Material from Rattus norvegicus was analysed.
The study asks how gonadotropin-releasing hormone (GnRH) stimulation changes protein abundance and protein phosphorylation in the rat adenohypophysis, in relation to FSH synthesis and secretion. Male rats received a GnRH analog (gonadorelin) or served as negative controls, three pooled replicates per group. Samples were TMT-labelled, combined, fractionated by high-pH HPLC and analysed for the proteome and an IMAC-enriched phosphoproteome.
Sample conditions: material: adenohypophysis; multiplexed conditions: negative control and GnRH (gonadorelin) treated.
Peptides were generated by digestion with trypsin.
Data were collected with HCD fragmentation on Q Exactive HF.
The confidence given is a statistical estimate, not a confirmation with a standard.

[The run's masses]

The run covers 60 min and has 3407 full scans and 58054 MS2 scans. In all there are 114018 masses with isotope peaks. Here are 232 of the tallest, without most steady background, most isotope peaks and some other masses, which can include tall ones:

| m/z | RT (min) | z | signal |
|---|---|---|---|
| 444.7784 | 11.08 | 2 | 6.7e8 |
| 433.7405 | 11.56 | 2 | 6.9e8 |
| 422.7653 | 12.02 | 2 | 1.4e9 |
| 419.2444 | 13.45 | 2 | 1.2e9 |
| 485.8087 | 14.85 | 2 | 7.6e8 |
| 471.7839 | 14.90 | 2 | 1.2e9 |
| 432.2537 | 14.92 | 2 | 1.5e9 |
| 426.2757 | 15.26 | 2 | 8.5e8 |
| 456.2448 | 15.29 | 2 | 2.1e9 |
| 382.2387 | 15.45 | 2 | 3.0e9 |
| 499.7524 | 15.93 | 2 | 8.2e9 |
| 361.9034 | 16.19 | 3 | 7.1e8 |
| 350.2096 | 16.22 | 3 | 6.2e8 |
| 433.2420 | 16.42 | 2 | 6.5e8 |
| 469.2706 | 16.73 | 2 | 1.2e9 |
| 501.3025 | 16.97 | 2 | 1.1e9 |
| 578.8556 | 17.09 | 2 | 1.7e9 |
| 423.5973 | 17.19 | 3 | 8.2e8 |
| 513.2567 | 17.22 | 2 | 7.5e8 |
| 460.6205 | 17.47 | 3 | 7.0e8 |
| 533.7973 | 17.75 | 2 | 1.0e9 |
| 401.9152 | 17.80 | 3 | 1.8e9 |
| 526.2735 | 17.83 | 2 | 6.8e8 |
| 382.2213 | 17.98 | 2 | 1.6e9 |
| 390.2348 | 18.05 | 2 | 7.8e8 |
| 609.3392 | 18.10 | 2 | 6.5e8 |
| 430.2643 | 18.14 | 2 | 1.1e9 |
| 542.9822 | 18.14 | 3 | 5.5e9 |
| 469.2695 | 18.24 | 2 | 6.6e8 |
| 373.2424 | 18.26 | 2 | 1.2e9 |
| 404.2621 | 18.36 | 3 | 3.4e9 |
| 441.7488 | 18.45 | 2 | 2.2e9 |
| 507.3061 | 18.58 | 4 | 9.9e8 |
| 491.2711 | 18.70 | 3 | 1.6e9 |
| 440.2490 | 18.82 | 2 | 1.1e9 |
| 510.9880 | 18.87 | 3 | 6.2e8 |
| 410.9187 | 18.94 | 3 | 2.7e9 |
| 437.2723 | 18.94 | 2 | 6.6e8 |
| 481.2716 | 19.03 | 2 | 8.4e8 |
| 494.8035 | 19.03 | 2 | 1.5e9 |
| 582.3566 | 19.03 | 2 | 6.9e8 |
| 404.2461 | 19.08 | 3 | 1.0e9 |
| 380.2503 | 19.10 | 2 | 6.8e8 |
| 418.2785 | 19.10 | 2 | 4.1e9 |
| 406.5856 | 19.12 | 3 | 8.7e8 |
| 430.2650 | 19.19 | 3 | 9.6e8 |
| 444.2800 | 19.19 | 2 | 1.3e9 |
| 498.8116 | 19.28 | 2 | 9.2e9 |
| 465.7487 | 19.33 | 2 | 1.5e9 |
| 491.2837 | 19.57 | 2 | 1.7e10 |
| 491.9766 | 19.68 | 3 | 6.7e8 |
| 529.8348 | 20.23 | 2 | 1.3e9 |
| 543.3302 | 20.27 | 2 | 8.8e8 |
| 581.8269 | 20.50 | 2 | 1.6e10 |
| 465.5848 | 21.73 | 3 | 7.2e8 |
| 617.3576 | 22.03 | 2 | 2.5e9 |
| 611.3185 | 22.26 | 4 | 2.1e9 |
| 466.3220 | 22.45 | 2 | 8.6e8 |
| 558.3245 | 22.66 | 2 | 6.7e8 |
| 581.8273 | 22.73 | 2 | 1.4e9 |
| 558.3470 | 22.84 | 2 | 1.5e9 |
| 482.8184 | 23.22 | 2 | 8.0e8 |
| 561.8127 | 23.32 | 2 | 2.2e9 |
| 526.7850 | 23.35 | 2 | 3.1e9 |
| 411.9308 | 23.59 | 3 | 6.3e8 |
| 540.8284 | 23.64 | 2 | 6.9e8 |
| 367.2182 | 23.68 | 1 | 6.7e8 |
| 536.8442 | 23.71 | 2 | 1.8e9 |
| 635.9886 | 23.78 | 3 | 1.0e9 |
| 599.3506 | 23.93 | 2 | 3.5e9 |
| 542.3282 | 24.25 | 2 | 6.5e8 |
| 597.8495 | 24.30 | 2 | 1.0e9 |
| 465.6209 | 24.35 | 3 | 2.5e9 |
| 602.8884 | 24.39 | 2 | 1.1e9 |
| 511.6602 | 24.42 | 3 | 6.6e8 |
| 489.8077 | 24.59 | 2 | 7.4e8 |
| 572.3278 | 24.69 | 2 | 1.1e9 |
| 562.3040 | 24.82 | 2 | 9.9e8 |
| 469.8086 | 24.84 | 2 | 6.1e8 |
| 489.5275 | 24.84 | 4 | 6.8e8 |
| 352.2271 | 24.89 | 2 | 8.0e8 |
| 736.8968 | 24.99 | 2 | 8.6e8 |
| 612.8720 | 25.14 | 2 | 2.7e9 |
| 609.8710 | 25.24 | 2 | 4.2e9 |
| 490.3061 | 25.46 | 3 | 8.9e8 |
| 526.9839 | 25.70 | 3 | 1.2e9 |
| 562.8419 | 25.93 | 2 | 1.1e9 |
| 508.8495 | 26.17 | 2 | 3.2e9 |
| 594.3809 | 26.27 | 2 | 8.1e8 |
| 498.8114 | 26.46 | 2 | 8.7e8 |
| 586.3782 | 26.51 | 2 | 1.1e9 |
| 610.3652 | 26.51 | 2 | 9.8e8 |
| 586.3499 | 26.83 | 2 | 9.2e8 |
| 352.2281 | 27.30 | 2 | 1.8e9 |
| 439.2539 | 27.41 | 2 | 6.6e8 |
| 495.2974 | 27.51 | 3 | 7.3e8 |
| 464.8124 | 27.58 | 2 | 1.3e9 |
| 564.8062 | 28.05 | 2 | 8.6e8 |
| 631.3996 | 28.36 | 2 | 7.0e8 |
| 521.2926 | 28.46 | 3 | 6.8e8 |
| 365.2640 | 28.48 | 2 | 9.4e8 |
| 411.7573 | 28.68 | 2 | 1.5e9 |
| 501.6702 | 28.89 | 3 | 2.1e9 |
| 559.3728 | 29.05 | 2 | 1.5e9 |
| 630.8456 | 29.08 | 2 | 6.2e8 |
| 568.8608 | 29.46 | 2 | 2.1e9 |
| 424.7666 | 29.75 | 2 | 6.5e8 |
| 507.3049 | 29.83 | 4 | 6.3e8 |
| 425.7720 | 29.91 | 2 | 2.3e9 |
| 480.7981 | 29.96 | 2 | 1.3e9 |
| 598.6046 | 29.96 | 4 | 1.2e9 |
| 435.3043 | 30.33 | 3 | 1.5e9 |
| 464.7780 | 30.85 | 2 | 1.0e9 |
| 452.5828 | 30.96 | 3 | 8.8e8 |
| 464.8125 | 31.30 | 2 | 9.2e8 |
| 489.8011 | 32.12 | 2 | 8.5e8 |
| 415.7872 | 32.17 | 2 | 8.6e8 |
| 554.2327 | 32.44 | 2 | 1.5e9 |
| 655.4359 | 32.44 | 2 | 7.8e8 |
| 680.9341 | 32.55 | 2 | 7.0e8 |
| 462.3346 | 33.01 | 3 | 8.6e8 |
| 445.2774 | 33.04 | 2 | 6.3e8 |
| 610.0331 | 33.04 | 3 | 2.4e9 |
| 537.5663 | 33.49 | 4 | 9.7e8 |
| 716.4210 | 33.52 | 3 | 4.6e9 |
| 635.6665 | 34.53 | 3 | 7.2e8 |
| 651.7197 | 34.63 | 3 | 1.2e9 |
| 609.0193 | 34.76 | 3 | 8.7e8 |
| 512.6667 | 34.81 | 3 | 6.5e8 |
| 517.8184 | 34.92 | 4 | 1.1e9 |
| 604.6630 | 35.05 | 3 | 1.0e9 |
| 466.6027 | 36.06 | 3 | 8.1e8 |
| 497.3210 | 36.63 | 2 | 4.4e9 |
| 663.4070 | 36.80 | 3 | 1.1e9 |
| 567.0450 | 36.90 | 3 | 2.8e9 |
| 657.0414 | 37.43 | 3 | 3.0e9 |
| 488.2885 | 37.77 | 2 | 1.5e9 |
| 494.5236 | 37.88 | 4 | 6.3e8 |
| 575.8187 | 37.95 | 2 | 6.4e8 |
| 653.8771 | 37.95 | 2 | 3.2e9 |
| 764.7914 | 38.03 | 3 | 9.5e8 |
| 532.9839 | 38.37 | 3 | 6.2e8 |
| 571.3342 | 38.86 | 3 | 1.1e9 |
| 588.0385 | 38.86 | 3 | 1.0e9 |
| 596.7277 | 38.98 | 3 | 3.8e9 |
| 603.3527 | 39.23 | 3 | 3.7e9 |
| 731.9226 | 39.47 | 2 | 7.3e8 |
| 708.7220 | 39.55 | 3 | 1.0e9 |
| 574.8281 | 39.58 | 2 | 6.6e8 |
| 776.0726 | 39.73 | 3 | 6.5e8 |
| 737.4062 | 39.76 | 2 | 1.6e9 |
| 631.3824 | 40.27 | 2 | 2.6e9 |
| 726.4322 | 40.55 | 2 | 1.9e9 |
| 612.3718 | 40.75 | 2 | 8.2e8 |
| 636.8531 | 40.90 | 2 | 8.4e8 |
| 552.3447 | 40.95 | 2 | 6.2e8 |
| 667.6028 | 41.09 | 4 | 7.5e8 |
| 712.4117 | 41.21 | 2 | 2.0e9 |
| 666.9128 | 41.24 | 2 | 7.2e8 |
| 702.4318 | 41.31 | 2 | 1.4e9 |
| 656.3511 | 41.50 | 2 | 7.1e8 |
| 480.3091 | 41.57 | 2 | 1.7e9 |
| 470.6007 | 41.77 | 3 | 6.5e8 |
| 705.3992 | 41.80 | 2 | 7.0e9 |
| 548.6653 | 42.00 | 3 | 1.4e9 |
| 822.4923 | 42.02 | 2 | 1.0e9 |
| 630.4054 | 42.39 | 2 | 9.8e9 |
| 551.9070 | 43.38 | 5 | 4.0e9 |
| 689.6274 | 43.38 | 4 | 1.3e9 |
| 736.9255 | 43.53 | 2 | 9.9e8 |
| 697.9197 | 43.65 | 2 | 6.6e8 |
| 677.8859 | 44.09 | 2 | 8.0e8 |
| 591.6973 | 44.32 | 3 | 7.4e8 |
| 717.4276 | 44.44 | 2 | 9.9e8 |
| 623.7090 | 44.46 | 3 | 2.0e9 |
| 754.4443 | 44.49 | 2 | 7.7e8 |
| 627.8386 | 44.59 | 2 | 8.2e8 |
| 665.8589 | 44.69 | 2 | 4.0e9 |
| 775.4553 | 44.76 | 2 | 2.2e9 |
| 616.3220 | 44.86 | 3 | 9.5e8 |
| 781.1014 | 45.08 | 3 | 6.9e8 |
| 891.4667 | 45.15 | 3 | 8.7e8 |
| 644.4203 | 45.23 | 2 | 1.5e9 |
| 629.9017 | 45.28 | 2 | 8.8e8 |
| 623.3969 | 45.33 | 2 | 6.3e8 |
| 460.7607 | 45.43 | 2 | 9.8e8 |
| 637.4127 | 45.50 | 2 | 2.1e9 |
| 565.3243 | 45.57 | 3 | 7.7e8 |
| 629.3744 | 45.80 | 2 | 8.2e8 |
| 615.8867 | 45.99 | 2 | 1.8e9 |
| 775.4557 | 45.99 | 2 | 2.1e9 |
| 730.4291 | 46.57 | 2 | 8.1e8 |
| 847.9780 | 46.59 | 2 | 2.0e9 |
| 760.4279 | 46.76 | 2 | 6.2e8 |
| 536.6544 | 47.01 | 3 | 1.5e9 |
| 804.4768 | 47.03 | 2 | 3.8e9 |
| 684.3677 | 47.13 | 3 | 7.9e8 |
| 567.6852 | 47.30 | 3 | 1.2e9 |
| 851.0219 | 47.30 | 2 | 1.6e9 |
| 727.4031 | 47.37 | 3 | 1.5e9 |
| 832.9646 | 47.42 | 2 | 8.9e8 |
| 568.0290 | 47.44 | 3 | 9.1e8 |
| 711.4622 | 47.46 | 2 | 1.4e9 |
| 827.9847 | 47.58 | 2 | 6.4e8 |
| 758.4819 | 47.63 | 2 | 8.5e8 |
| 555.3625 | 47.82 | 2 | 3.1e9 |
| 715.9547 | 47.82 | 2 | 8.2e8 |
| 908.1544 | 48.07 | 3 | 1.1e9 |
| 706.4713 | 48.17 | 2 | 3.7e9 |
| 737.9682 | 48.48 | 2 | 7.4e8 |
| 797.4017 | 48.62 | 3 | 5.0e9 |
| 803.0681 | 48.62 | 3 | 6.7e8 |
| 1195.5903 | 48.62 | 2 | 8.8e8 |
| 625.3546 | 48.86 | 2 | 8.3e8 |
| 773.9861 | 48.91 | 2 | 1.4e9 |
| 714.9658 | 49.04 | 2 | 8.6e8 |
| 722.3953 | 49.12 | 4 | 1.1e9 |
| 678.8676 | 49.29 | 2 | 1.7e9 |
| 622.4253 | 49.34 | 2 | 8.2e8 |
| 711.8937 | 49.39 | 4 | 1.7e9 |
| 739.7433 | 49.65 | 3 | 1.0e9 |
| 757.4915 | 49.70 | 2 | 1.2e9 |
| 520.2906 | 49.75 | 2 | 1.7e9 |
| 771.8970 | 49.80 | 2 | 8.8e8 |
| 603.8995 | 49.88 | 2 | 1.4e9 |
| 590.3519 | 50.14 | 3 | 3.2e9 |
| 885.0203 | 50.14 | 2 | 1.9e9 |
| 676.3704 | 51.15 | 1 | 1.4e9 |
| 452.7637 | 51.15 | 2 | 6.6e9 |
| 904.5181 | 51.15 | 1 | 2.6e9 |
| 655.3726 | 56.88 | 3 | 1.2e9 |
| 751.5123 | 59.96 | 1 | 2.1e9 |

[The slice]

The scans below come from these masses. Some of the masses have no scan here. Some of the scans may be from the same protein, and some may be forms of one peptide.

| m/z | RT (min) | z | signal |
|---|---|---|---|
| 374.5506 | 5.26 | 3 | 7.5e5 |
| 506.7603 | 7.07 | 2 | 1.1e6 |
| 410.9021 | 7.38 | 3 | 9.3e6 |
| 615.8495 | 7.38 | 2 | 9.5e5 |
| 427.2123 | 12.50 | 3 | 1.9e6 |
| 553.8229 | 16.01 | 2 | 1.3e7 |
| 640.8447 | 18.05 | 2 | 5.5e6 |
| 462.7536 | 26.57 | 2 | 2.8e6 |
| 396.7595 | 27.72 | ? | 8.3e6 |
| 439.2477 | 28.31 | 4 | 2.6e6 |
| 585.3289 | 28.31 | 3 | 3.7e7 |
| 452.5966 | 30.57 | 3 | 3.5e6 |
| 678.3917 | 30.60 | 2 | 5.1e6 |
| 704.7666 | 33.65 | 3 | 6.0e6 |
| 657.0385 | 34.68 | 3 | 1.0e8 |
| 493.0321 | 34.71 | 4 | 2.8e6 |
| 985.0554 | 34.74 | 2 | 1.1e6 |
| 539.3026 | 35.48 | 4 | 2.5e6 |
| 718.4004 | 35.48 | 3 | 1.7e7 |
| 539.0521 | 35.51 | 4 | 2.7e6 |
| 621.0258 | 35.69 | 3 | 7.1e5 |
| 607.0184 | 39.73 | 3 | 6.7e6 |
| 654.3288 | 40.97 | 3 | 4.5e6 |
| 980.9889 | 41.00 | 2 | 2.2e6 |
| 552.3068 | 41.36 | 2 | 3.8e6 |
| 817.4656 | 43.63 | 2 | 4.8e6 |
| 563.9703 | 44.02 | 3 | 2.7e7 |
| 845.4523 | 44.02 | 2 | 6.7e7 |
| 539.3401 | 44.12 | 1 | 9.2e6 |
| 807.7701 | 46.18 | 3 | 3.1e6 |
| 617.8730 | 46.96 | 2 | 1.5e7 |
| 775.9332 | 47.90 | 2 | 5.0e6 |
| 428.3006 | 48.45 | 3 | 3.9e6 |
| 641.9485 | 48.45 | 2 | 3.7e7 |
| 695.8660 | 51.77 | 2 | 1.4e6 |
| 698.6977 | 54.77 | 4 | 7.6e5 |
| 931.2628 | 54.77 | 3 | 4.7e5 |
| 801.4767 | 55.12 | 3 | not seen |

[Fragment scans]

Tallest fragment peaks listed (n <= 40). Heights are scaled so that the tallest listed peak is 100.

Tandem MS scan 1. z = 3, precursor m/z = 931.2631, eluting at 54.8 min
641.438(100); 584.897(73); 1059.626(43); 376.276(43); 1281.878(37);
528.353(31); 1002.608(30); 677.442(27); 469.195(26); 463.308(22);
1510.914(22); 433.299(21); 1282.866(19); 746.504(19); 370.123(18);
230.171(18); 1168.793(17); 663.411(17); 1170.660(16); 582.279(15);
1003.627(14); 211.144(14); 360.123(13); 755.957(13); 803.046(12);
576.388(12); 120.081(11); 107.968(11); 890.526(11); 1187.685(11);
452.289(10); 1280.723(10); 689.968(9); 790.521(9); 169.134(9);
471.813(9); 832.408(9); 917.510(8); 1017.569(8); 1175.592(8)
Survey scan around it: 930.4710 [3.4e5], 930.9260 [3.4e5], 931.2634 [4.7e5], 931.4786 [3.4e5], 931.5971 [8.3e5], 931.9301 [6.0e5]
Marked peaks: y1 +K[TMT6plex] 376.276, y2 +S 463.308, y3 +L 576.388, y4 +T 677.442, y5 +I 790.521, y7 +PD 1002.608, y8 +G 1059.626, y9 +Q 1187.685, y12 +PLL 1510.914, y12++ 755.957, b4++ 471.813, b5++ +L 528.353, b6 +L 1168.793, b6++ 584.897, b7 +L 1281.878, b7++ 641.438, b8++ +P 689.968, b9++ +L 746.504, b10++ +L 803.046, y9-NH3 1170.660, internal LP 211.144, internal PLLQ 452.289, tag ion 230.171
Top candidate: [TMT6plex]-K[TMT6plex]LNQLLLPLLQGPDITLSK[TMT6plex]
Conf.: 99%

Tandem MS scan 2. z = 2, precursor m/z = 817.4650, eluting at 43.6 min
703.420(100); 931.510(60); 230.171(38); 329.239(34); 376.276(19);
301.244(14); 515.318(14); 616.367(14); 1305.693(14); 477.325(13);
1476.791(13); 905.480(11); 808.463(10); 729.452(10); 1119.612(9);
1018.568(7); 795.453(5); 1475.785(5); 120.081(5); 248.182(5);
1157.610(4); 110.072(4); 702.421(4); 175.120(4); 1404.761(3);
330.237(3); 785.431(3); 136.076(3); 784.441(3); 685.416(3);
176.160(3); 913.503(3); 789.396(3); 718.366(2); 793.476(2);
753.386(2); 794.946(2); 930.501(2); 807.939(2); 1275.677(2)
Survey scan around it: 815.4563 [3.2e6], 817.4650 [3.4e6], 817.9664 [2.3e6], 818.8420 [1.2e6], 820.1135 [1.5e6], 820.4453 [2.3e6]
Marked peaks: none made
Top candidate: unassigned

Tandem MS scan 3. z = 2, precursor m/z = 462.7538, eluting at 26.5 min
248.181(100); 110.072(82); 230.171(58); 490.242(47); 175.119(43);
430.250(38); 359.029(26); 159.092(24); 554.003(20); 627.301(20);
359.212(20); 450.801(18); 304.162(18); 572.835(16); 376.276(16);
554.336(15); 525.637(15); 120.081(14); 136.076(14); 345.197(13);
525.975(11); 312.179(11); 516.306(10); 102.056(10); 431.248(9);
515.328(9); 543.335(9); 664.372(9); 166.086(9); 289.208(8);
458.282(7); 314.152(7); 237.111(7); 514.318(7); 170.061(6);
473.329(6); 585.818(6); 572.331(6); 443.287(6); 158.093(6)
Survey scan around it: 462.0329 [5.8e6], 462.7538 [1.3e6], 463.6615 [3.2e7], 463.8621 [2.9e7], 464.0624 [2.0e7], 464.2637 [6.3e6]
Marked peaks: y1 +F 166.086, b3 +[TMT6plex]-AAA 443.287, b4 +A 514.318, Imm-F 120.081, tag ion 230.171
Top candidate: [TMT6plex]-AAAATGSF
Conf.: 45%
Alternatives: other (55%)

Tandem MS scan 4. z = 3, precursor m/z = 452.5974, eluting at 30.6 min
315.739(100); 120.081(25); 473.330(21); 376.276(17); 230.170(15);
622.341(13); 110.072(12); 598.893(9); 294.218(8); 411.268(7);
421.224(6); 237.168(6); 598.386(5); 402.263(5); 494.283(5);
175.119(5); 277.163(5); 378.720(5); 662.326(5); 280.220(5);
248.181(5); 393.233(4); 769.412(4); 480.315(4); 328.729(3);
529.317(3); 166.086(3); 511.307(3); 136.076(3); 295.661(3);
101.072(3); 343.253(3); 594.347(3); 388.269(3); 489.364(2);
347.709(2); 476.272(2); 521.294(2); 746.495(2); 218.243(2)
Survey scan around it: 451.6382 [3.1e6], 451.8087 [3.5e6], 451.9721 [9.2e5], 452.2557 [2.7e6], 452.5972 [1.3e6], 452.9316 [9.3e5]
Marked peaks: y1 +K[TMT6plex] 376.276, y2 +P 473.330, y2++ 237.168, b1 +[TMT6plex]-Y 393.233, b2 +T 494.283, b3 +Q 622.341, b4 +F 769.412, b2-H2O 476.272, a3 594.347, Imm-Q 101.072, Imm-F 120.081, Imm-Y 136.076, tag ion 230.170
Top candidate: [TMT6plex]-YTQFNPK[TMT6plex]
Conf.: 99%

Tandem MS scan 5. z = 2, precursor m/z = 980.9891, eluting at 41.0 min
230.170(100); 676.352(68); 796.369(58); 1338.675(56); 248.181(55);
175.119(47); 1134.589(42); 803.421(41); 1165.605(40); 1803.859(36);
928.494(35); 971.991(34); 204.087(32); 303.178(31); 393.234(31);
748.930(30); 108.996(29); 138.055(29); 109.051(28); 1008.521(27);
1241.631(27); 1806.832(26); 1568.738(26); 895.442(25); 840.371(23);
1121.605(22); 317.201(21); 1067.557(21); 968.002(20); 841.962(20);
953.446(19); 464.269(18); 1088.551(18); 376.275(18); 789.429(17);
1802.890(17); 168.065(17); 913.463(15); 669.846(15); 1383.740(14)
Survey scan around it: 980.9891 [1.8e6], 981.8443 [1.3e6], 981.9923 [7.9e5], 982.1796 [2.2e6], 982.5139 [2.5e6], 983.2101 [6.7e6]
Marked peaks: y1 +R 175.119, y7 840.371, y8 +I 953.446, y10 +VI 1165.605, y14 1568.738, b1 +[TMT6plex]-Y 393.234, b5 796.369, b6 +V 895.442, b7 +I 1008.521, b8 +I 1121.605, b10 +YV 1383.740, parent-H2O++ 971.991, tag ion 230.170
Top candidate: [TMT6plex]-YSNSDVIIYVGC[Carbamidomethyl]GER
Conf.: 99%

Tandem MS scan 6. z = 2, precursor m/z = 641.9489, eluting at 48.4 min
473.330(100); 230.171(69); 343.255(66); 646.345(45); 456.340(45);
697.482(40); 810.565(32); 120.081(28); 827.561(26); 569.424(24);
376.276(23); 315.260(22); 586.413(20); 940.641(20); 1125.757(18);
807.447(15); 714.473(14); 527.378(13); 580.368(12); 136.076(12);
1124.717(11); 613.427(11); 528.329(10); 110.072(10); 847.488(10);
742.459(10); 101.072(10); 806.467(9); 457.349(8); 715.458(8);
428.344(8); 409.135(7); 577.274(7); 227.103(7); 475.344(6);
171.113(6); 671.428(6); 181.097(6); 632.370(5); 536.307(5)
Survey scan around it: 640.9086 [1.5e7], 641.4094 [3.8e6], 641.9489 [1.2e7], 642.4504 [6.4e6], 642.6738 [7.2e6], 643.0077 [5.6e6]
Marked peaks: y1 +K[TMT6plex] 376.276, y2 +P 473.330, y3 +L 586.413, y4 +Q 714.473, y5 +L 827.561, y6 +I 940.641, b1 +[TMT6plex]-L 343.255, b2 +I 456.340, b3 +L 569.424, b4 +Q 697.482, b5 +L 810.565, a1 315.260, a2 428.344, Imm-Q 101.072, tag ion 230.171
Top candidate: [TMT6plex]-LILQLPK[TMT6plex]
Conf.: 99%

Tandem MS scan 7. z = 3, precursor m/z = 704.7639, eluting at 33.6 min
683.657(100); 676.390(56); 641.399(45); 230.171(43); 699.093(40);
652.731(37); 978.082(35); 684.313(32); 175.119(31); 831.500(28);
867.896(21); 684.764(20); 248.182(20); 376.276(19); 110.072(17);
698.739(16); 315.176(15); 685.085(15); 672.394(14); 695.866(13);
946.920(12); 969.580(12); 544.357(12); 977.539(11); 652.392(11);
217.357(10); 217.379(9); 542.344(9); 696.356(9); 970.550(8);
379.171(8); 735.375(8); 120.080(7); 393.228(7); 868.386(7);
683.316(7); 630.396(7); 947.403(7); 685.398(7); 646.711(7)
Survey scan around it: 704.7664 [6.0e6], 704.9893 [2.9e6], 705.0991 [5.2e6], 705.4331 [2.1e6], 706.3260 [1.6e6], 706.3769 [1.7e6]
Marked peaks: none made
Top candidate: unidentified

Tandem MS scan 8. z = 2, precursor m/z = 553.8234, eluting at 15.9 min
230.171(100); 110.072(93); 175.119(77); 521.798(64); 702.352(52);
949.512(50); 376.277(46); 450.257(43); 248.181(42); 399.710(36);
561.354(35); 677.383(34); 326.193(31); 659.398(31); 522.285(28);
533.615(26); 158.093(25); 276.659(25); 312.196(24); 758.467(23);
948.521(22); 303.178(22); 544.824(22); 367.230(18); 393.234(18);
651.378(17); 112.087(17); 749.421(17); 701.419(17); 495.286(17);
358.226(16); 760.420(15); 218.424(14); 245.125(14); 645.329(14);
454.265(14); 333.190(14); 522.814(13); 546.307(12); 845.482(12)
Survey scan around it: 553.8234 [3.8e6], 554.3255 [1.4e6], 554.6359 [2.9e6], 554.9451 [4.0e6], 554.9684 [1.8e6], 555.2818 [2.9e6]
Marked peaks: y1 +R 175.119, y7 749.421, b1 +[TMT6plex]-Q 358.226, b3 +TS 546.307, b4 +L 659.398, b5 +V 758.467, b6 +S 845.482, y1-NH3 158.093, y2-NH3 245.125, parent-H2O++ 544.824, Imm-R-NH3 112.087, tag ion 230.171
Top candidate: [TMT6plex]-QTSLVSSR
Conf.: 99%

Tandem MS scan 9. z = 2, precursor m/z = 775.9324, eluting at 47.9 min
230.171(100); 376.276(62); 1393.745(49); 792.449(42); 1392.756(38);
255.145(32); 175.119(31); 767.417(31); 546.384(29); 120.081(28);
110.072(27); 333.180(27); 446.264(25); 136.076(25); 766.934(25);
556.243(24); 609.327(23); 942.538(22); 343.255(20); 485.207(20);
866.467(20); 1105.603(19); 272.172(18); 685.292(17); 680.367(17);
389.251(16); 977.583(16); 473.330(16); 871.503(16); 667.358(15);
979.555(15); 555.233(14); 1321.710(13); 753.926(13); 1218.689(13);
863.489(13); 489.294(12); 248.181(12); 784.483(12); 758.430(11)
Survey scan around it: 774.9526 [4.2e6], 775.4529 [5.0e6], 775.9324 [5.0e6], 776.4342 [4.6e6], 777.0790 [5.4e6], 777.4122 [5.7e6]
Marked peaks: y1 +R 175.119, y2 +P 272.172, y8 871.503, y9 +A 942.538, y10 +Y 1105.603, y11 +L 1218.689, b1 +[TMT6plex]-C 333.180, b2 +L 446.264, b3 +Y 609.327, b4 +A 680.367, b6 +SV 866.467, b7 +L 979.555, y2-NH3 255.145, parent-H2O++ 766.934, parent-NH3++ 767.417, Imm-Y 136.076, tag ion 230.171
Top candidate: [TMT6plex]-CLYASVLTAQPR
Conf.: 99%

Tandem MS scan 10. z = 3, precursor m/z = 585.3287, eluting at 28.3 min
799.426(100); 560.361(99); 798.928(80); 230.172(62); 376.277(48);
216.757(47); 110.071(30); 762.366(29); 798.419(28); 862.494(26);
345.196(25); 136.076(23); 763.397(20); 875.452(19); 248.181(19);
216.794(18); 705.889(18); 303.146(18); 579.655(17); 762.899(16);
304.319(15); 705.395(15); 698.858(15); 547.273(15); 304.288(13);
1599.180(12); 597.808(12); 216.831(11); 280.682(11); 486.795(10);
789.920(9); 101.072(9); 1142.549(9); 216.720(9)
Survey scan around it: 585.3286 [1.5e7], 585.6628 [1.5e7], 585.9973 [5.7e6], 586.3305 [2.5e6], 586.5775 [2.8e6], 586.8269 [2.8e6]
Marked peaks: y1 +K[TMT6plex] 376.277, y3 +PS 560.361, y3++ 280.682, y10++ 705.395, b1 +[TMT6plex]-D 345.196, b3 +MA 547.273, b5 +QS 762.366, b6 +I 875.452, b8++ +YR 597.808, y5-NH3 862.494, parent-NH3+++ 579.655, Imm-Q 101.072, Imm-Y 136.076, tag ion 230.172
Top candidate: [TMT6plex]-DMAQSIYRPSK[TMT6plex]
Conf.: 99%

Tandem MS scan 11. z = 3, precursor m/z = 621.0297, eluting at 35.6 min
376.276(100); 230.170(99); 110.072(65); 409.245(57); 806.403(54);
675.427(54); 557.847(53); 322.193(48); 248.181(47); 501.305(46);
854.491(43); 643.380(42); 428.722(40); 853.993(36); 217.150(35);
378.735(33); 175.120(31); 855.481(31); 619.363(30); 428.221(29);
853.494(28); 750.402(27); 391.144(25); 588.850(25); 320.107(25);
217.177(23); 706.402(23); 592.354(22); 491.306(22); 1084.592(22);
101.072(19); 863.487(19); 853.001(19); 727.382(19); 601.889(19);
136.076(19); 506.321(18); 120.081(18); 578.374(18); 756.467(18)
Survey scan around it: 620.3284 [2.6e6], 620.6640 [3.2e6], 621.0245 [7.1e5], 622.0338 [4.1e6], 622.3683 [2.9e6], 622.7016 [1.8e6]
Marked peaks: y1 +K[TMT6plex] 376.276, y3 +SE 592.354, y4 +N 706.402, b2 +[TMT6plex]-LY 506.321, b3 +H 643.380, b3++ 322.193, b4 +L 756.467, b4++ 378.735, Imm-Q 101.072, Imm-H 110.072, Imm-Y 136.076, tag ion 230.170
Top candidate: [TMT6plex]-LYHLIASQNSEK[TMT6plex]
Conf.: 90%

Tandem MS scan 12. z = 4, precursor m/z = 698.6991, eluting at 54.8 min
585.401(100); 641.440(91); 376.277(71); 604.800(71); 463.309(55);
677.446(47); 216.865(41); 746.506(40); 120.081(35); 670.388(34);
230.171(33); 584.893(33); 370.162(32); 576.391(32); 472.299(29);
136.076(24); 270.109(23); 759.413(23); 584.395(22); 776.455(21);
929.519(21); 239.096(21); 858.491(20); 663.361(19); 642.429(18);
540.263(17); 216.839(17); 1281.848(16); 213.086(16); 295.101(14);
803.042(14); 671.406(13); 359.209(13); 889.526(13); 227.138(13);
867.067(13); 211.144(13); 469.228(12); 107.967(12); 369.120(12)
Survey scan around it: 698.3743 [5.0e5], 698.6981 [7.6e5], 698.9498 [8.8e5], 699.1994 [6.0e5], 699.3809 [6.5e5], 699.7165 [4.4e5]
Same neutral mass as scan 1, in a different charge state and at about the same time. Recurring here: that scan's b6++, b7++, b9++, b10++, y1, y2, y3 and y4.
Marked peaks: y1 +K[TMT6plex] 376.277, y2 +S 463.309, y3 +L 576.391, y4 +T 677.446, b6++ 584.893, b7 +L 1281.848, b7++ 641.440, b9++ +PL 746.506, b10++ +L 803.042, b11++ +Q 867.067, internal GPD 270.109, tag ion 230.171
Top candidate: [TMT6plex]-K[TMT6plex]LNQLLLPLLQGPDITLSK[TMT6plex]
Conf.: 99%

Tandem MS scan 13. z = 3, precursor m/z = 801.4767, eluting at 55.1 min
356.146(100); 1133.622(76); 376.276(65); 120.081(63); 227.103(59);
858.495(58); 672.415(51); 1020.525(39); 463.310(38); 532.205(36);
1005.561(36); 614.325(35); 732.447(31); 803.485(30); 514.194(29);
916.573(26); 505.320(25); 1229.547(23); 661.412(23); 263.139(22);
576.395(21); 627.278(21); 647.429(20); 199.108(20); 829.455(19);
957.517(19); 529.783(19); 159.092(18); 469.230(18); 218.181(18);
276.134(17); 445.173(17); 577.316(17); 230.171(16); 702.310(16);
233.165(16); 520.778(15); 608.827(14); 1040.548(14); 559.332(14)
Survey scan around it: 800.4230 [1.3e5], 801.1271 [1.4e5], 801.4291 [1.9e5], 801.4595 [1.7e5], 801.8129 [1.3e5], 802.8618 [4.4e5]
Marked peaks: y1 +K[TMT6plex] 376.276, y2 +S 463.310, y3 +L 576.395, y4 +A 647.429, b8 1020.525, tag ion 230.171
Top candidate: [TMT6plex]-SSSPTIAM[Oxidation]PVLLEALALSK[TMT6plex]
Conf.: 90%

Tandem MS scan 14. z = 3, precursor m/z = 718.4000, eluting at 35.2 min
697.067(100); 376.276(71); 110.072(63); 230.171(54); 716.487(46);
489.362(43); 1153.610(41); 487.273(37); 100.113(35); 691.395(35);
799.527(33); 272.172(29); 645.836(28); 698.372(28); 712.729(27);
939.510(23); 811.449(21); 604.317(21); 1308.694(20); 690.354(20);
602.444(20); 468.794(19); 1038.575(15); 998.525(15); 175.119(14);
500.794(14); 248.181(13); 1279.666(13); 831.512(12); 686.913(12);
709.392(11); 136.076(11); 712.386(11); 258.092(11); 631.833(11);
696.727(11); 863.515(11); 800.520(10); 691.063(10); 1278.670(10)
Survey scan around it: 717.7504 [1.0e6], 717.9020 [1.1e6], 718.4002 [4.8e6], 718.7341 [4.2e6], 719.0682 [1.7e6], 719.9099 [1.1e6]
Marked peaks: y1 +K[TMT6plex] 376.276, y2 +L 489.362, y3 +L 602.444, y4 +N 716.487, y5 +M[Oxidation] 863.515, y6++ +H 500.794, b2 +[TMT6plex]-QE 487.273, b4 +PN 698.372, b5 +L 811.449, b6 +Q 939.510, b7 +V 1038.575, b8 +D 1153.610, b9++ +H 645.836, y5-CH4SO 799.527, y6-CH4SO++ 468.794, parent-CH4SO+++ 697.067, parent-H2O+++ 712.386, parent-NH3+++ 712.729, Imm-H 110.072, tag ion 230.171
Top candidate: [TMT6plex]-QEPNLQVDHM[Oxidation]NLLK[TMT6plex]
Conf.: 99%

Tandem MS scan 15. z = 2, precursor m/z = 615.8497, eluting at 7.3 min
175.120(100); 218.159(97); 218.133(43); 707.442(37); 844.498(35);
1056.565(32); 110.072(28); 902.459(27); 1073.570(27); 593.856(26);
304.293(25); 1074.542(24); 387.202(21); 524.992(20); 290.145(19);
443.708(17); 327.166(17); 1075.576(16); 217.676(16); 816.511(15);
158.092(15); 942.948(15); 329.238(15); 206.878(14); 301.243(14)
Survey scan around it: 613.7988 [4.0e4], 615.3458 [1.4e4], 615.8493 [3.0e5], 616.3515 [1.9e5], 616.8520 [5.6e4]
Marked peaks: y1 +R 175.120, y2 +D 290.145, y3 +P 387.202, y7 902.459, b1 +[TMT6plex]-V 329.238, b4 +IQH 707.442, b5 +H 844.498, b7 +PD 1056.565, y1-NH3 158.092, a1 301.243, Imm-H 110.072
Top candidate: [TMT6plex]-VIQHHPDR
Conf.: 98%

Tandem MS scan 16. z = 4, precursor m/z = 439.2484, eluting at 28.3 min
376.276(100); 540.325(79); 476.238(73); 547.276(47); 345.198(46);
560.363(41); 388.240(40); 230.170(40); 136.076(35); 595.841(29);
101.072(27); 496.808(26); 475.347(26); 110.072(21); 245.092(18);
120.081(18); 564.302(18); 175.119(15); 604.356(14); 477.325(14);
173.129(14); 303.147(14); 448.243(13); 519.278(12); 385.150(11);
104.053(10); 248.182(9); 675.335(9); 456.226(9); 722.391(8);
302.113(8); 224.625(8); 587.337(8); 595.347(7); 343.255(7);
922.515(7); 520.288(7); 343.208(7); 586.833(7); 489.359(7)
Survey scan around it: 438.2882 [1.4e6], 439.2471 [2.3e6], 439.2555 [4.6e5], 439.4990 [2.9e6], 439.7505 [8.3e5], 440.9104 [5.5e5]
The same neutral mass as scan 10, in a different charge state and at about the same time. Recurring here: scan 10's b1, b3, y1 and y3.
Marked peaks: y1 +K[TMT6plex] 376.276, y3 +PS 560.363, y6++ +IYR 496.808, y7++ +S 540.325, y8++ +Q 604.356, b1 +[TMT6plex]-D 345.198, b2 +M 476.238, b3 +A 547.276, b4 +Q 675.335, y8-H2O++ 595.347, y8-NH3++ 595.841, a2 448.243, a3 519.278, internal SIYR 520.288, Imm-Q 101.072, Imm-M 104.053, Imm-Y 136.076, tag ion 230.170
Top candidate: [TMT6plex]-DMAQSIYRPSK[TMT6plex]
Conf.: 99%

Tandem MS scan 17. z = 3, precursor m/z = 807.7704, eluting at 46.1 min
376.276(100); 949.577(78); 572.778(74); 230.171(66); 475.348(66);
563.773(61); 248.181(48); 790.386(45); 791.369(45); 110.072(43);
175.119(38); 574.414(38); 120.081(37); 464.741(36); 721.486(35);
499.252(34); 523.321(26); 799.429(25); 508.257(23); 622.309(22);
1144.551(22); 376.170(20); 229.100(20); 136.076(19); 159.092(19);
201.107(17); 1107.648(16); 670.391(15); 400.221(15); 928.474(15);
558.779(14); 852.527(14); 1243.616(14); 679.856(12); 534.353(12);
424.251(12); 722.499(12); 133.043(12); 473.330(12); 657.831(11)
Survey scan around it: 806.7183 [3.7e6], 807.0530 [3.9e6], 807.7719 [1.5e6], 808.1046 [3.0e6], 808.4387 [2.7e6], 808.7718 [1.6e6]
Marked peaks: y1 +K[TMT6plex] 376.276, y2 +V 475.348, y3 +V 574.414, y4 +F 721.486, y5 +M 852.527, y6 +P 949.577, y8 +GT 1107.648, b2 +[TMT6plex]-GH 424.251, b3 +V 523.321, b4 +F 670.391, b5 +E 799.429, b5++ 400.221, b6 +E 928.474, b6++ 464.741, b7++ +S 508.257, b8 +Q[Deamidated] 1144.551, b8++ 572.778, b9 +V 1243.616, b9++ 622.309, b10++ +A 657.831, b7-H2O++ 499.252, b8-H2O++ 563.773, internal PM-CO 201.107, internal PM 229.100, internal PMF 376.170, Imm-H 110.072, Imm-F 120.081, tag ion 230.171
Top candidate: [TMT6plex]-GHVFEESQ[Deamidated]VAGTPMFVVK[TMT6plex]
Conf.: 99%

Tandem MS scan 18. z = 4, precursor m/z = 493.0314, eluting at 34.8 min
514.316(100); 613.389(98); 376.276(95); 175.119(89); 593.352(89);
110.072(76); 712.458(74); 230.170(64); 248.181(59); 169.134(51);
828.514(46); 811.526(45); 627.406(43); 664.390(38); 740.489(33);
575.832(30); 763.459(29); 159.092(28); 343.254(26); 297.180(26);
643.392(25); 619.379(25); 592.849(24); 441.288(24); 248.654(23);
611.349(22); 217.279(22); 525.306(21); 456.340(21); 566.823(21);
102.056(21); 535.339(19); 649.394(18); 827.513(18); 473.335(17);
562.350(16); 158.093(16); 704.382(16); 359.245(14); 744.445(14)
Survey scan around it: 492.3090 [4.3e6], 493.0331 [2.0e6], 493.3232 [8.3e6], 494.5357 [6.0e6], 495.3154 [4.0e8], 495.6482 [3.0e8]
Marked peaks: y1 +K[TMT6plex] 376.276, y2 +W 562.350, y3 +G 619.379, b5++ 525.306, b6++ +T 575.832, b7++ +A 611.349, b9++ +EG 704.382, y1-NH3 359.245, b6-H2O++ 566.823, Imm-E 102.056, Imm-W 159.092, tag ion 230.170
Top candidate: [TMT6plex]-K[TMT6plex]EFGETAEGWK[TMT6plex]
Conf.: 99%
Probably co-isolated: [TMT6plex]-NLGVVVAPHALR/3 at m/z 492.31, with y1 175.119, b3 514.316, y5 593.352, b4 613.389, y6 664.390, b5 712.458, y7 763.459, b6 811.526

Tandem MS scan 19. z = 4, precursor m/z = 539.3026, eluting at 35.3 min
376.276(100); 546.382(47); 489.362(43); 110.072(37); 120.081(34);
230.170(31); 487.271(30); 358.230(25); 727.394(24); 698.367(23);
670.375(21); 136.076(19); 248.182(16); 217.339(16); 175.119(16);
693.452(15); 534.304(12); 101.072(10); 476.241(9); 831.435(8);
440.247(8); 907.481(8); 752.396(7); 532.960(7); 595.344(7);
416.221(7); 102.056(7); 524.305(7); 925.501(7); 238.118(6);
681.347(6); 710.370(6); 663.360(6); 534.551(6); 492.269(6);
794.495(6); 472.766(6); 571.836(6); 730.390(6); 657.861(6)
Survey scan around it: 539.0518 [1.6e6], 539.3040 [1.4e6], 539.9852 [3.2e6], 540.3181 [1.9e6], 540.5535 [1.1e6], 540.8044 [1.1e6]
Marked peaks: y1 +K[TMT6plex] 376.276, y2 +L 489.362, b1 +[TMT6plex]-Q 358.230, b2 +E 487.271, b4 +PN 698.367, y9-NH3++ 663.360, b4-NH3 681.347, a4 670.375, parent-H2O++++ 534.551, Imm-Q 101.072, Imm-E 102.056, Imm-H 110.072, tag ion 230.170
Top candidate: [TMT6plex]-QEPNLQVDHM[Oxidation]NLLK[TMT6plex] as its M+1 isotope
Conf.: 80%
Alternatives: other (20%)

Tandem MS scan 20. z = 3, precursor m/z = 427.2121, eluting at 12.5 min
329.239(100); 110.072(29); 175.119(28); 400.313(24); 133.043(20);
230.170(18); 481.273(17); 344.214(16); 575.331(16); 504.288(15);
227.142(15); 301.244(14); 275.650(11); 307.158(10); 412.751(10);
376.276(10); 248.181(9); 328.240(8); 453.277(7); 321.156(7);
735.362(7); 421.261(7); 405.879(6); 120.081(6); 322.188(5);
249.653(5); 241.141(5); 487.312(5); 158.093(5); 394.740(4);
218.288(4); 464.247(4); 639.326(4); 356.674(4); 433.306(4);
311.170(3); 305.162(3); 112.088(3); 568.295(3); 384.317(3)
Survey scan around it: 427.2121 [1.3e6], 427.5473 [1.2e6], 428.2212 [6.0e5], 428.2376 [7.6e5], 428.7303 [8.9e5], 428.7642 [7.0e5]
Marked peaks: y1 +R 175.119, y2 +F 322.188, y3 +V 421.261, y4 +M[Oxidation] 568.295, y5 +A 639.326, b1 +[TMT6plex]-N 344.214, b2 +H 481.273, b2++ 241.141, b3++ +C[Carbamidomethyl] 321.156, b4++ +A 356.674, y1-NH3 158.093, y2-NH3 305.162, y5-CH4SO 575.331, y6-CH4SO 735.362, b2-NH3 464.247, a2 453.277, parent-CH4SO+++ 405.879, Imm-H 110.072, Imm-R-NH3 112.088, Imm-F 120.081, Imm-C(cam) 133.043, tag ion 230.170
Top candidate: [TMT6plex]-NHC[Carbamidomethyl]AM[Oxidation]VFR
Conf.: 99%

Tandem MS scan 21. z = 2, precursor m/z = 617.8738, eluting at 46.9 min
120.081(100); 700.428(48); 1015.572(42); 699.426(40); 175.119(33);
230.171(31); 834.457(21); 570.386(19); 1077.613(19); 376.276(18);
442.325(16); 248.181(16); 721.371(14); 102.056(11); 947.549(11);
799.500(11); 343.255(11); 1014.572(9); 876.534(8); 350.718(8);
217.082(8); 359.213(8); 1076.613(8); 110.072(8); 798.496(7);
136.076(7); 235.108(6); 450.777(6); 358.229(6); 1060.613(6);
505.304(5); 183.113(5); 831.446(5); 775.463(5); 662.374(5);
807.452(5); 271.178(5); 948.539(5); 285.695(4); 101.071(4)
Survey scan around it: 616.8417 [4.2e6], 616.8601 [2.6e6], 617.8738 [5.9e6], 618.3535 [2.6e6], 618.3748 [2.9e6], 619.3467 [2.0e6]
Marked peaks: y1 +R 175.119, y7 876.534, b1 +[TMT6plex]-E 359.213, b4 +TFN 721.371, b5 +L 834.457, b6 +L 947.549, b7 +L 1060.613, y2-NH3 271.178, Imm-E 102.056, Imm-F 120.081, tag ion 230.171
Top candidate: [TMT6plex]-ETFNLLLR
Conf.: 98%

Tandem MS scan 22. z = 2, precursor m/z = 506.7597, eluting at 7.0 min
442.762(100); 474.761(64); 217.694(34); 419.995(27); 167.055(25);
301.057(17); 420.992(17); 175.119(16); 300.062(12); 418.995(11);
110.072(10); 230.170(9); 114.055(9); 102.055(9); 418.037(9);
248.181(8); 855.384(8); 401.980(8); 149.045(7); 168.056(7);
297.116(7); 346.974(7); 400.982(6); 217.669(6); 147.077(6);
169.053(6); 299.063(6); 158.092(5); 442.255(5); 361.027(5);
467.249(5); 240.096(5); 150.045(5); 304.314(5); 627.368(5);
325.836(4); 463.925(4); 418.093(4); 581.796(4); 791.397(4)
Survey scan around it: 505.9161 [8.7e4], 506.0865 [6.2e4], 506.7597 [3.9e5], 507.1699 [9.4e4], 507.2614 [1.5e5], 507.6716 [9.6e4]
Marked peaks: none made
Top candidate: no reliable match

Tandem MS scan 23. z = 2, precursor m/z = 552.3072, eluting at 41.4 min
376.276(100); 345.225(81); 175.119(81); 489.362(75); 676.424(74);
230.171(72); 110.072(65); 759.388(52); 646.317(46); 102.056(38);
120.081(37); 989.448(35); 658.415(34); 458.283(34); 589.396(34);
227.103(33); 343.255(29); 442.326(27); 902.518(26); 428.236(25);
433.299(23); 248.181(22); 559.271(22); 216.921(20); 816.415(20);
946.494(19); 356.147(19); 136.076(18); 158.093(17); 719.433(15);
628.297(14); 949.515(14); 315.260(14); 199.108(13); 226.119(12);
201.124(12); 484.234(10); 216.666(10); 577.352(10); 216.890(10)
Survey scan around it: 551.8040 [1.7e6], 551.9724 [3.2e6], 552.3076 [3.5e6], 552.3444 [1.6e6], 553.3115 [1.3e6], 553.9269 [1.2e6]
Marked peaks: y1 +R 175.119, y3 +GI 345.225, b1 +[TMT6plex]-L 343.255, b2 +D 458.283, b4 +WD 759.388, b5 +G 816.415, y1-NH3 158.093, a1 315.260, tag ion 230.171
Top candidate: [TMT6plex]-LDWDGIR
Conf.: 98%

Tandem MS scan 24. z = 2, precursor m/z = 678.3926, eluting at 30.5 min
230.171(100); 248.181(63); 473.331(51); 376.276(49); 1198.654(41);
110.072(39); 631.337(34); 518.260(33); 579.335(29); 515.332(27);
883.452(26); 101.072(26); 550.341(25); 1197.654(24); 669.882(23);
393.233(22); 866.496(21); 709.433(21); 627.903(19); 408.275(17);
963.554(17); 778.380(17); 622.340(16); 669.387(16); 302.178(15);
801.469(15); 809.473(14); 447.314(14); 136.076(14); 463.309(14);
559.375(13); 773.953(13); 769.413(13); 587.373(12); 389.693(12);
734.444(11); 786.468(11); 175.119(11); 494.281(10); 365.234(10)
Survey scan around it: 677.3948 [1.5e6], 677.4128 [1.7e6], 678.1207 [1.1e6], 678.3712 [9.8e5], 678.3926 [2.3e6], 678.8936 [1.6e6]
Same neutral mass as scan 4, at another charge and at about the same time. The peaks in common include that scan's b1, b2, b3, b4, y1 and y2.
Marked peaks: y1 +K[TMT6plex] 376.276, y2 +P 473.331, y3 +N 587.373, y4 +F 734.444, y6 +TQ 963.554, b1 +[TMT6plex]-Y 393.233, b2 +T 494.281, b3 +Q 622.340, b4 +F 769.413, b5 +N 883.452, a1 365.234, parent-H2O++ 669.387, parent-NH3++ 669.882, Imm-Q 101.072, Imm-Y 136.076, tag ion 230.171
Top candidate: [TMT6plex]-YTQFNPK[TMT6plex]
Conf.: 99%

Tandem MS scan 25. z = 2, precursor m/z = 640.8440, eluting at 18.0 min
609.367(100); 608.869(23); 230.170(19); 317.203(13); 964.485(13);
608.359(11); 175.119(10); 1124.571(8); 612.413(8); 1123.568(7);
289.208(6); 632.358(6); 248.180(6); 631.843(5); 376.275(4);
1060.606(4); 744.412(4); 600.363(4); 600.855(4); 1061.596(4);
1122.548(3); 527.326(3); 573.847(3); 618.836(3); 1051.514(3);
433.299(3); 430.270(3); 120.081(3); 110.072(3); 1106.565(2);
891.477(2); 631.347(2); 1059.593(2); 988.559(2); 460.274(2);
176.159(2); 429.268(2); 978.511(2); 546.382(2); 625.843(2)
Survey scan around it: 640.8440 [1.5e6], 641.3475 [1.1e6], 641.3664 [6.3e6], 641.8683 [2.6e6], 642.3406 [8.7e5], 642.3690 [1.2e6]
Marked peaks: y1 +R 175.119, y9 964.485, b1 +[TMT6plex]-S 317.203, b6 744.412, b7 +F 891.477, b8 +S 978.511, b9 +Q 1106.565, a1 289.208, parent-H2O++ 631.843, Imm-F 120.081, tag ion 230.170
Top candidate: [TMT6plex]-SPTTAGFSQR
Conf.: 99%

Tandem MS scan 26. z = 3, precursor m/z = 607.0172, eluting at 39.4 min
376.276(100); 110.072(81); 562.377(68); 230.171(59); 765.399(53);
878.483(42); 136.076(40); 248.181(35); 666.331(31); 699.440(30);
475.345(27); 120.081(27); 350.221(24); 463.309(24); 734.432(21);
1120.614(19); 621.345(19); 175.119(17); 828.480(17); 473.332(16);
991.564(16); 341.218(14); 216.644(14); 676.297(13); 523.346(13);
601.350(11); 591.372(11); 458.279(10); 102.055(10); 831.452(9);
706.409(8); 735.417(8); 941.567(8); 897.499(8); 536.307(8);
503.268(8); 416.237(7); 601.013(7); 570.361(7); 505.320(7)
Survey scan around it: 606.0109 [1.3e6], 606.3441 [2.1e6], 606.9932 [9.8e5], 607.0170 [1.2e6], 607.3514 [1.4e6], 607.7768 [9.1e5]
Marked peaks: y1 +K[TMT6plex] 376.276, y2 +V 475.345, y3 +S 562.377, y4 +H 699.440, y4++ 350.221, y5 +E 828.480, y6 +L 941.567, b2 +[TMT6plex]-AD 416.237, b3 +S 503.268, b4 +Y 666.331, b5 +V 765.399, b6 +L 878.483, b7 +L 991.564, b8 +E 1120.614, y4-H2O++ 341.218, parent-H2O+++ 601.013, Imm-E 102.055, Imm-H 110.072, Imm-Y 136.076, tag ion 230.171, parent-H2O+++ iso1 601.350
Top candidate: [TMT6plex]-ADSYVLLEHSVK[TMT6plex]
Conf.: 99%

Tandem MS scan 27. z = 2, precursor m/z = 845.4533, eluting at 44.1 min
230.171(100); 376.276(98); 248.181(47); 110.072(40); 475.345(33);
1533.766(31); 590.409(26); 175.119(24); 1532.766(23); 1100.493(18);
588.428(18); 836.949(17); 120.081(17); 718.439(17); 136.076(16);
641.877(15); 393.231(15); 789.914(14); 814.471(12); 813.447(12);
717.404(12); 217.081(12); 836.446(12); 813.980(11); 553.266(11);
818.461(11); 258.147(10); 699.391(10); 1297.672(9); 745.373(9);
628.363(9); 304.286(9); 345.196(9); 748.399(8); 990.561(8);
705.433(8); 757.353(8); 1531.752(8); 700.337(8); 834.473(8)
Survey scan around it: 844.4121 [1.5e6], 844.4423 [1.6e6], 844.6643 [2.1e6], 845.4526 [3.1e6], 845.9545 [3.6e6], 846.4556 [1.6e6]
Marked peaks: y1 +K[TMT6plex] 376.276, y3 +TL 590.409, y4 +D 705.433, y5 +E 834.473, y7 +GV 990.561, y9 +C[Carbamidomethyl]F 1297.672, b1 +[TMT6plex]-Y 393.231, b2 +C[Carbamidomethyl] 553.266, b3 +F 700.337, b4 +G 757.353, b7 +VED 1100.493, parent-H2O++ 836.446, parent-NH3++ 836.949, Imm-F 120.081, Imm-Y 136.076, tag ion 230.171
Top candidate: [TMT6plex]-YC[Carbamidomethyl]FGVEDTLK[TMT6plex]
Conf.: 99%

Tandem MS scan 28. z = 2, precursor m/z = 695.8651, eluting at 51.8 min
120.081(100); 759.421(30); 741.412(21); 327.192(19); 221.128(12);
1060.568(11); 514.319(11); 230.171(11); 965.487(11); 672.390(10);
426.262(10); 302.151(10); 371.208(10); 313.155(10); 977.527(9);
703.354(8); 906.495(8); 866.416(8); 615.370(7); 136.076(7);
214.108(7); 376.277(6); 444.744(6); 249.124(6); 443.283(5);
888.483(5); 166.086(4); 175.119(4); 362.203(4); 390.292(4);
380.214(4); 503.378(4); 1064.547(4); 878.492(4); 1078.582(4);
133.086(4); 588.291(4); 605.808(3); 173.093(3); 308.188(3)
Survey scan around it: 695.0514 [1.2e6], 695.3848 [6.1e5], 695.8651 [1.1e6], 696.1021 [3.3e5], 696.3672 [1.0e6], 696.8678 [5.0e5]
Marked peaks: y1 +F 166.086, y2 +F 313.155, b3 +[TMT6plex]-AAA 443.283, b4 +A 514.319, b5 +T 615.370, b6 +G 672.390, b7 +S 759.421, b8 +F 906.495, b9 +A 977.527, b10 +T 1078.582, b7-H2O 741.412, b8-H2O 888.483, b10-H2O 1060.568, a8 878.492, internal AT 173.093, internal TF-CO 221.128, internal TF 249.124, Imm-F 120.081, tag ion 230.171
Top candidate: [TMT6plex]-AAAATGSFATFF
Conf.: 99%

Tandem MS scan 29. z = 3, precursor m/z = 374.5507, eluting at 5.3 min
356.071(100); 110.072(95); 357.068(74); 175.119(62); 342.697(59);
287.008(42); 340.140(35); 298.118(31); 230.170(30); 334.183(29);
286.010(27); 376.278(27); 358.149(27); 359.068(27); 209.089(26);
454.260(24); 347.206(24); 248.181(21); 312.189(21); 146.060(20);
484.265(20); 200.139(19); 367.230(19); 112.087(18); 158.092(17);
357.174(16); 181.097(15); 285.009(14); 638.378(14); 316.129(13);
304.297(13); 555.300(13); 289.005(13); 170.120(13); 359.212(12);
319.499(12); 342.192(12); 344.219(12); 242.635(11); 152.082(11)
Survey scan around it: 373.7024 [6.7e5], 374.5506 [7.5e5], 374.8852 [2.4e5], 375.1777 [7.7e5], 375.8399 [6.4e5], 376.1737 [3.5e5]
Marked peaks: y1 +R 175.119, y3 +TA 347.206, y4 +H 484.265, y4++ 242.635, y5 +A 555.300, b1 +[TMT6plex]-H 367.230, b2 +S 454.260, b4 +LA 638.378, y1-NH3 158.092, Imm-H 110.072, Imm-R-NH3 112.087, tag ion 230.170
Top candidate: [TMT6plex]-HSLAHTAR
Conf.: 99%

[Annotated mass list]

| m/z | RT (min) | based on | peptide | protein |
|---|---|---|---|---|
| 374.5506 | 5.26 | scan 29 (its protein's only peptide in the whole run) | [TMT6plex]-HSLAHTAR | Rfx2 (rests on one peptide) |
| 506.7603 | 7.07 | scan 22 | unknown | - |
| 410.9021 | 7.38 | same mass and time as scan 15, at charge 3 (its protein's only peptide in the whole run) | [TMT6plex]-VIQHHPDR | Thoc7 (rests on one peptide) |
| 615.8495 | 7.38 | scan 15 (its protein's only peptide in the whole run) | [TMT6plex]-VIQHHPDR | Thoc7 (rests on one peptide) |
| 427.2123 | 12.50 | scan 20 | [TMT6plex]-NHC[Carbamidomethyl]AM[Oxidation]VFR | Anapc5 |
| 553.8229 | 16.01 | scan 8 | [TMT6plex]-QTSLVSSR | Snw1 |
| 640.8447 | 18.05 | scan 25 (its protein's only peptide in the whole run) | [TMT6plex]-SPTTAGFSQR | Mapk8ip3 (rests on one peptide) |
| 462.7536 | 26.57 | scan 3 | [TMT6plex]-AAAATGSF (only a guess) | Serpina4, if the peptide is right |
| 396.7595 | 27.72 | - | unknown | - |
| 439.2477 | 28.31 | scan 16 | [TMT6plex]-DMAQSIYRPSK[TMT6plex] | Snw1 |
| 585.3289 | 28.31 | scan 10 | [TMT6plex]-DMAQSIYRPSK[TMT6plex] | Snw1 |
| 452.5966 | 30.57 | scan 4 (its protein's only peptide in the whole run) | [TMT6plex]-YTQFNPK[TMT6plex] | Gne (rests on one peptide) |
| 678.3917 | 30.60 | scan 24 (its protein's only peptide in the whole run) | [TMT6plex]-YTQFNPK[TMT6plex] | Gne (rests on one peptide) |
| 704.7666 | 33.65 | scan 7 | unknown | - |
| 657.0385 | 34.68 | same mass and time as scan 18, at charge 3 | [TMT6plex]-K[TMT6plex]EFGETAEGWK[TMT6plex] | Nucb1 |
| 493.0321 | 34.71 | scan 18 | [TMT6plex]-K[TMT6plex]EFGETAEGWK[TMT6plex] | Nucb1 |
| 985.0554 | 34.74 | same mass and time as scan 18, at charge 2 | [TMT6plex]-K[TMT6plex]EFGETAEGWK[TMT6plex] | Nucb1 |
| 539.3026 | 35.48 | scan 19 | [TMT6plex]-QEPNLQVDHM[Oxidation]NLLK[TMT6plex] as its M+1 isotope (uncertain) | Nucb1, if the peptide is right |
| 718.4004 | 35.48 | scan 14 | [TMT6plex]-QEPNLQVDHM[Oxidation]NLLK[TMT6plex] | Nucb1 |
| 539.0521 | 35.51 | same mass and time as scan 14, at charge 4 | [TMT6plex]-QEPNLQVDHM[Oxidation]NLLK[TMT6plex] | Nucb1 |
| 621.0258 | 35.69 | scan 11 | [TMT6plex]-LYHLIASQNSEK[TMT6plex] | Serpina4 |
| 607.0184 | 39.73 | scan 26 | [TMT6plex]-ADSYVLLEHSVK[TMT6plex] | Anapc5 |
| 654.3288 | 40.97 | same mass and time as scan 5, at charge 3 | [TMT6plex]-YSNSDVIIYVGC[Carbamidomethyl]GER | Atp6v1a |
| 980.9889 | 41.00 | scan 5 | [TMT6plex]-YSNSDVIIYVGC[Carbamidomethyl]GER | Atp6v1a |
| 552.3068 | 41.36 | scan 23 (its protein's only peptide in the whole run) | [TMT6plex]-LDWDGIR | Lpcat2 (rests on one peptide) |
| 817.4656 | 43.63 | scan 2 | unknown | - |
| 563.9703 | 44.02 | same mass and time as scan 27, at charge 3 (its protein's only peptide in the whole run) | [TMT6plex]-YC[Carbamidomethyl]FGVEDTLK[TMT6plex] | Etf1 (rests on one peptide) |
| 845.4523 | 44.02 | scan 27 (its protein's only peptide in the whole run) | [TMT6plex]-YC[Carbamidomethyl]FGVEDTLK[TMT6plex] | Etf1 (rests on one peptide) |
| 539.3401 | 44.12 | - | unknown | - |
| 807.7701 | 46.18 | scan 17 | [TMT6plex]-GHVFEESQ[Deamidated]VAGTPMFVVK[TMT6plex] | Eef2 |
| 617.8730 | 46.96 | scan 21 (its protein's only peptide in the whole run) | [TMT6plex]-ETFNLLLR | Dhrs13 (rests on one peptide) |
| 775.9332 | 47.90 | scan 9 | [TMT6plex]-CLYASVLTAQPR | Eef2 |
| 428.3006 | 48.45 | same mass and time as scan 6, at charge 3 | [TMT6plex]-LILQLPK[TMT6plex] | Serpina4 |
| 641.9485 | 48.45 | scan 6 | [TMT6plex]-LILQLPK[TMT6plex] | Serpina4 |
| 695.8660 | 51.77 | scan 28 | [TMT6plex]-AAAATGSFATFF | Serpina4 |
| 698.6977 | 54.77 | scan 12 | [TMT6plex]-K[TMT6plex]LNQLLLPLLQGPDITLSK[TMT6plex] | Anapc5 |
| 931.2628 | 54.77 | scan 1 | [TMT6plex]-K[TMT6plex]LNQLLLPLLQGPDITLSK[TMT6plex] | Anapc5 |
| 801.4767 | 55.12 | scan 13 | [TMT6plex]-SSSPTIAM[Oxidation]PVLLEALALSK[TMT6plex] | Anapc5 |

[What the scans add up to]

- Scans 1, 12, 13, 20 and 26: 4 peptides of Anaphase-promoting complex subunit 5 (Anapc5, A1L1K3). These scans cover residues 47-65, 340-351, 566-584 and 703-710 of its 727 residues.
- Scans 6, 11 and 28: 3 peptides of Serpin family A member 4 (Serpina4, A0ABK0LIE8). These scans cover residues 89-100, 341-347 and 404-415 of its 453 residues. Scan 3 may belong here too.
- Scans 8, 10 and 16: 2 peptides of SNW domain-containing protein 1 (Snw1, D4A8G7). These scans cover residues 89-96 and 500-510 of its 594 residues.
- Scans 9 and 17: 2 peptides of Elongation factor 2 (Eef2, P05197). These scans cover residues 728-739 and 768-785 of its 858 residues.
- Scans 14 and 18: 2 peptides of Nucleobindin-1 (Nucb1, Q63083). These scans cover residues 122-135 and 323-333 of its 459 residues. Scan 19 may belong here too.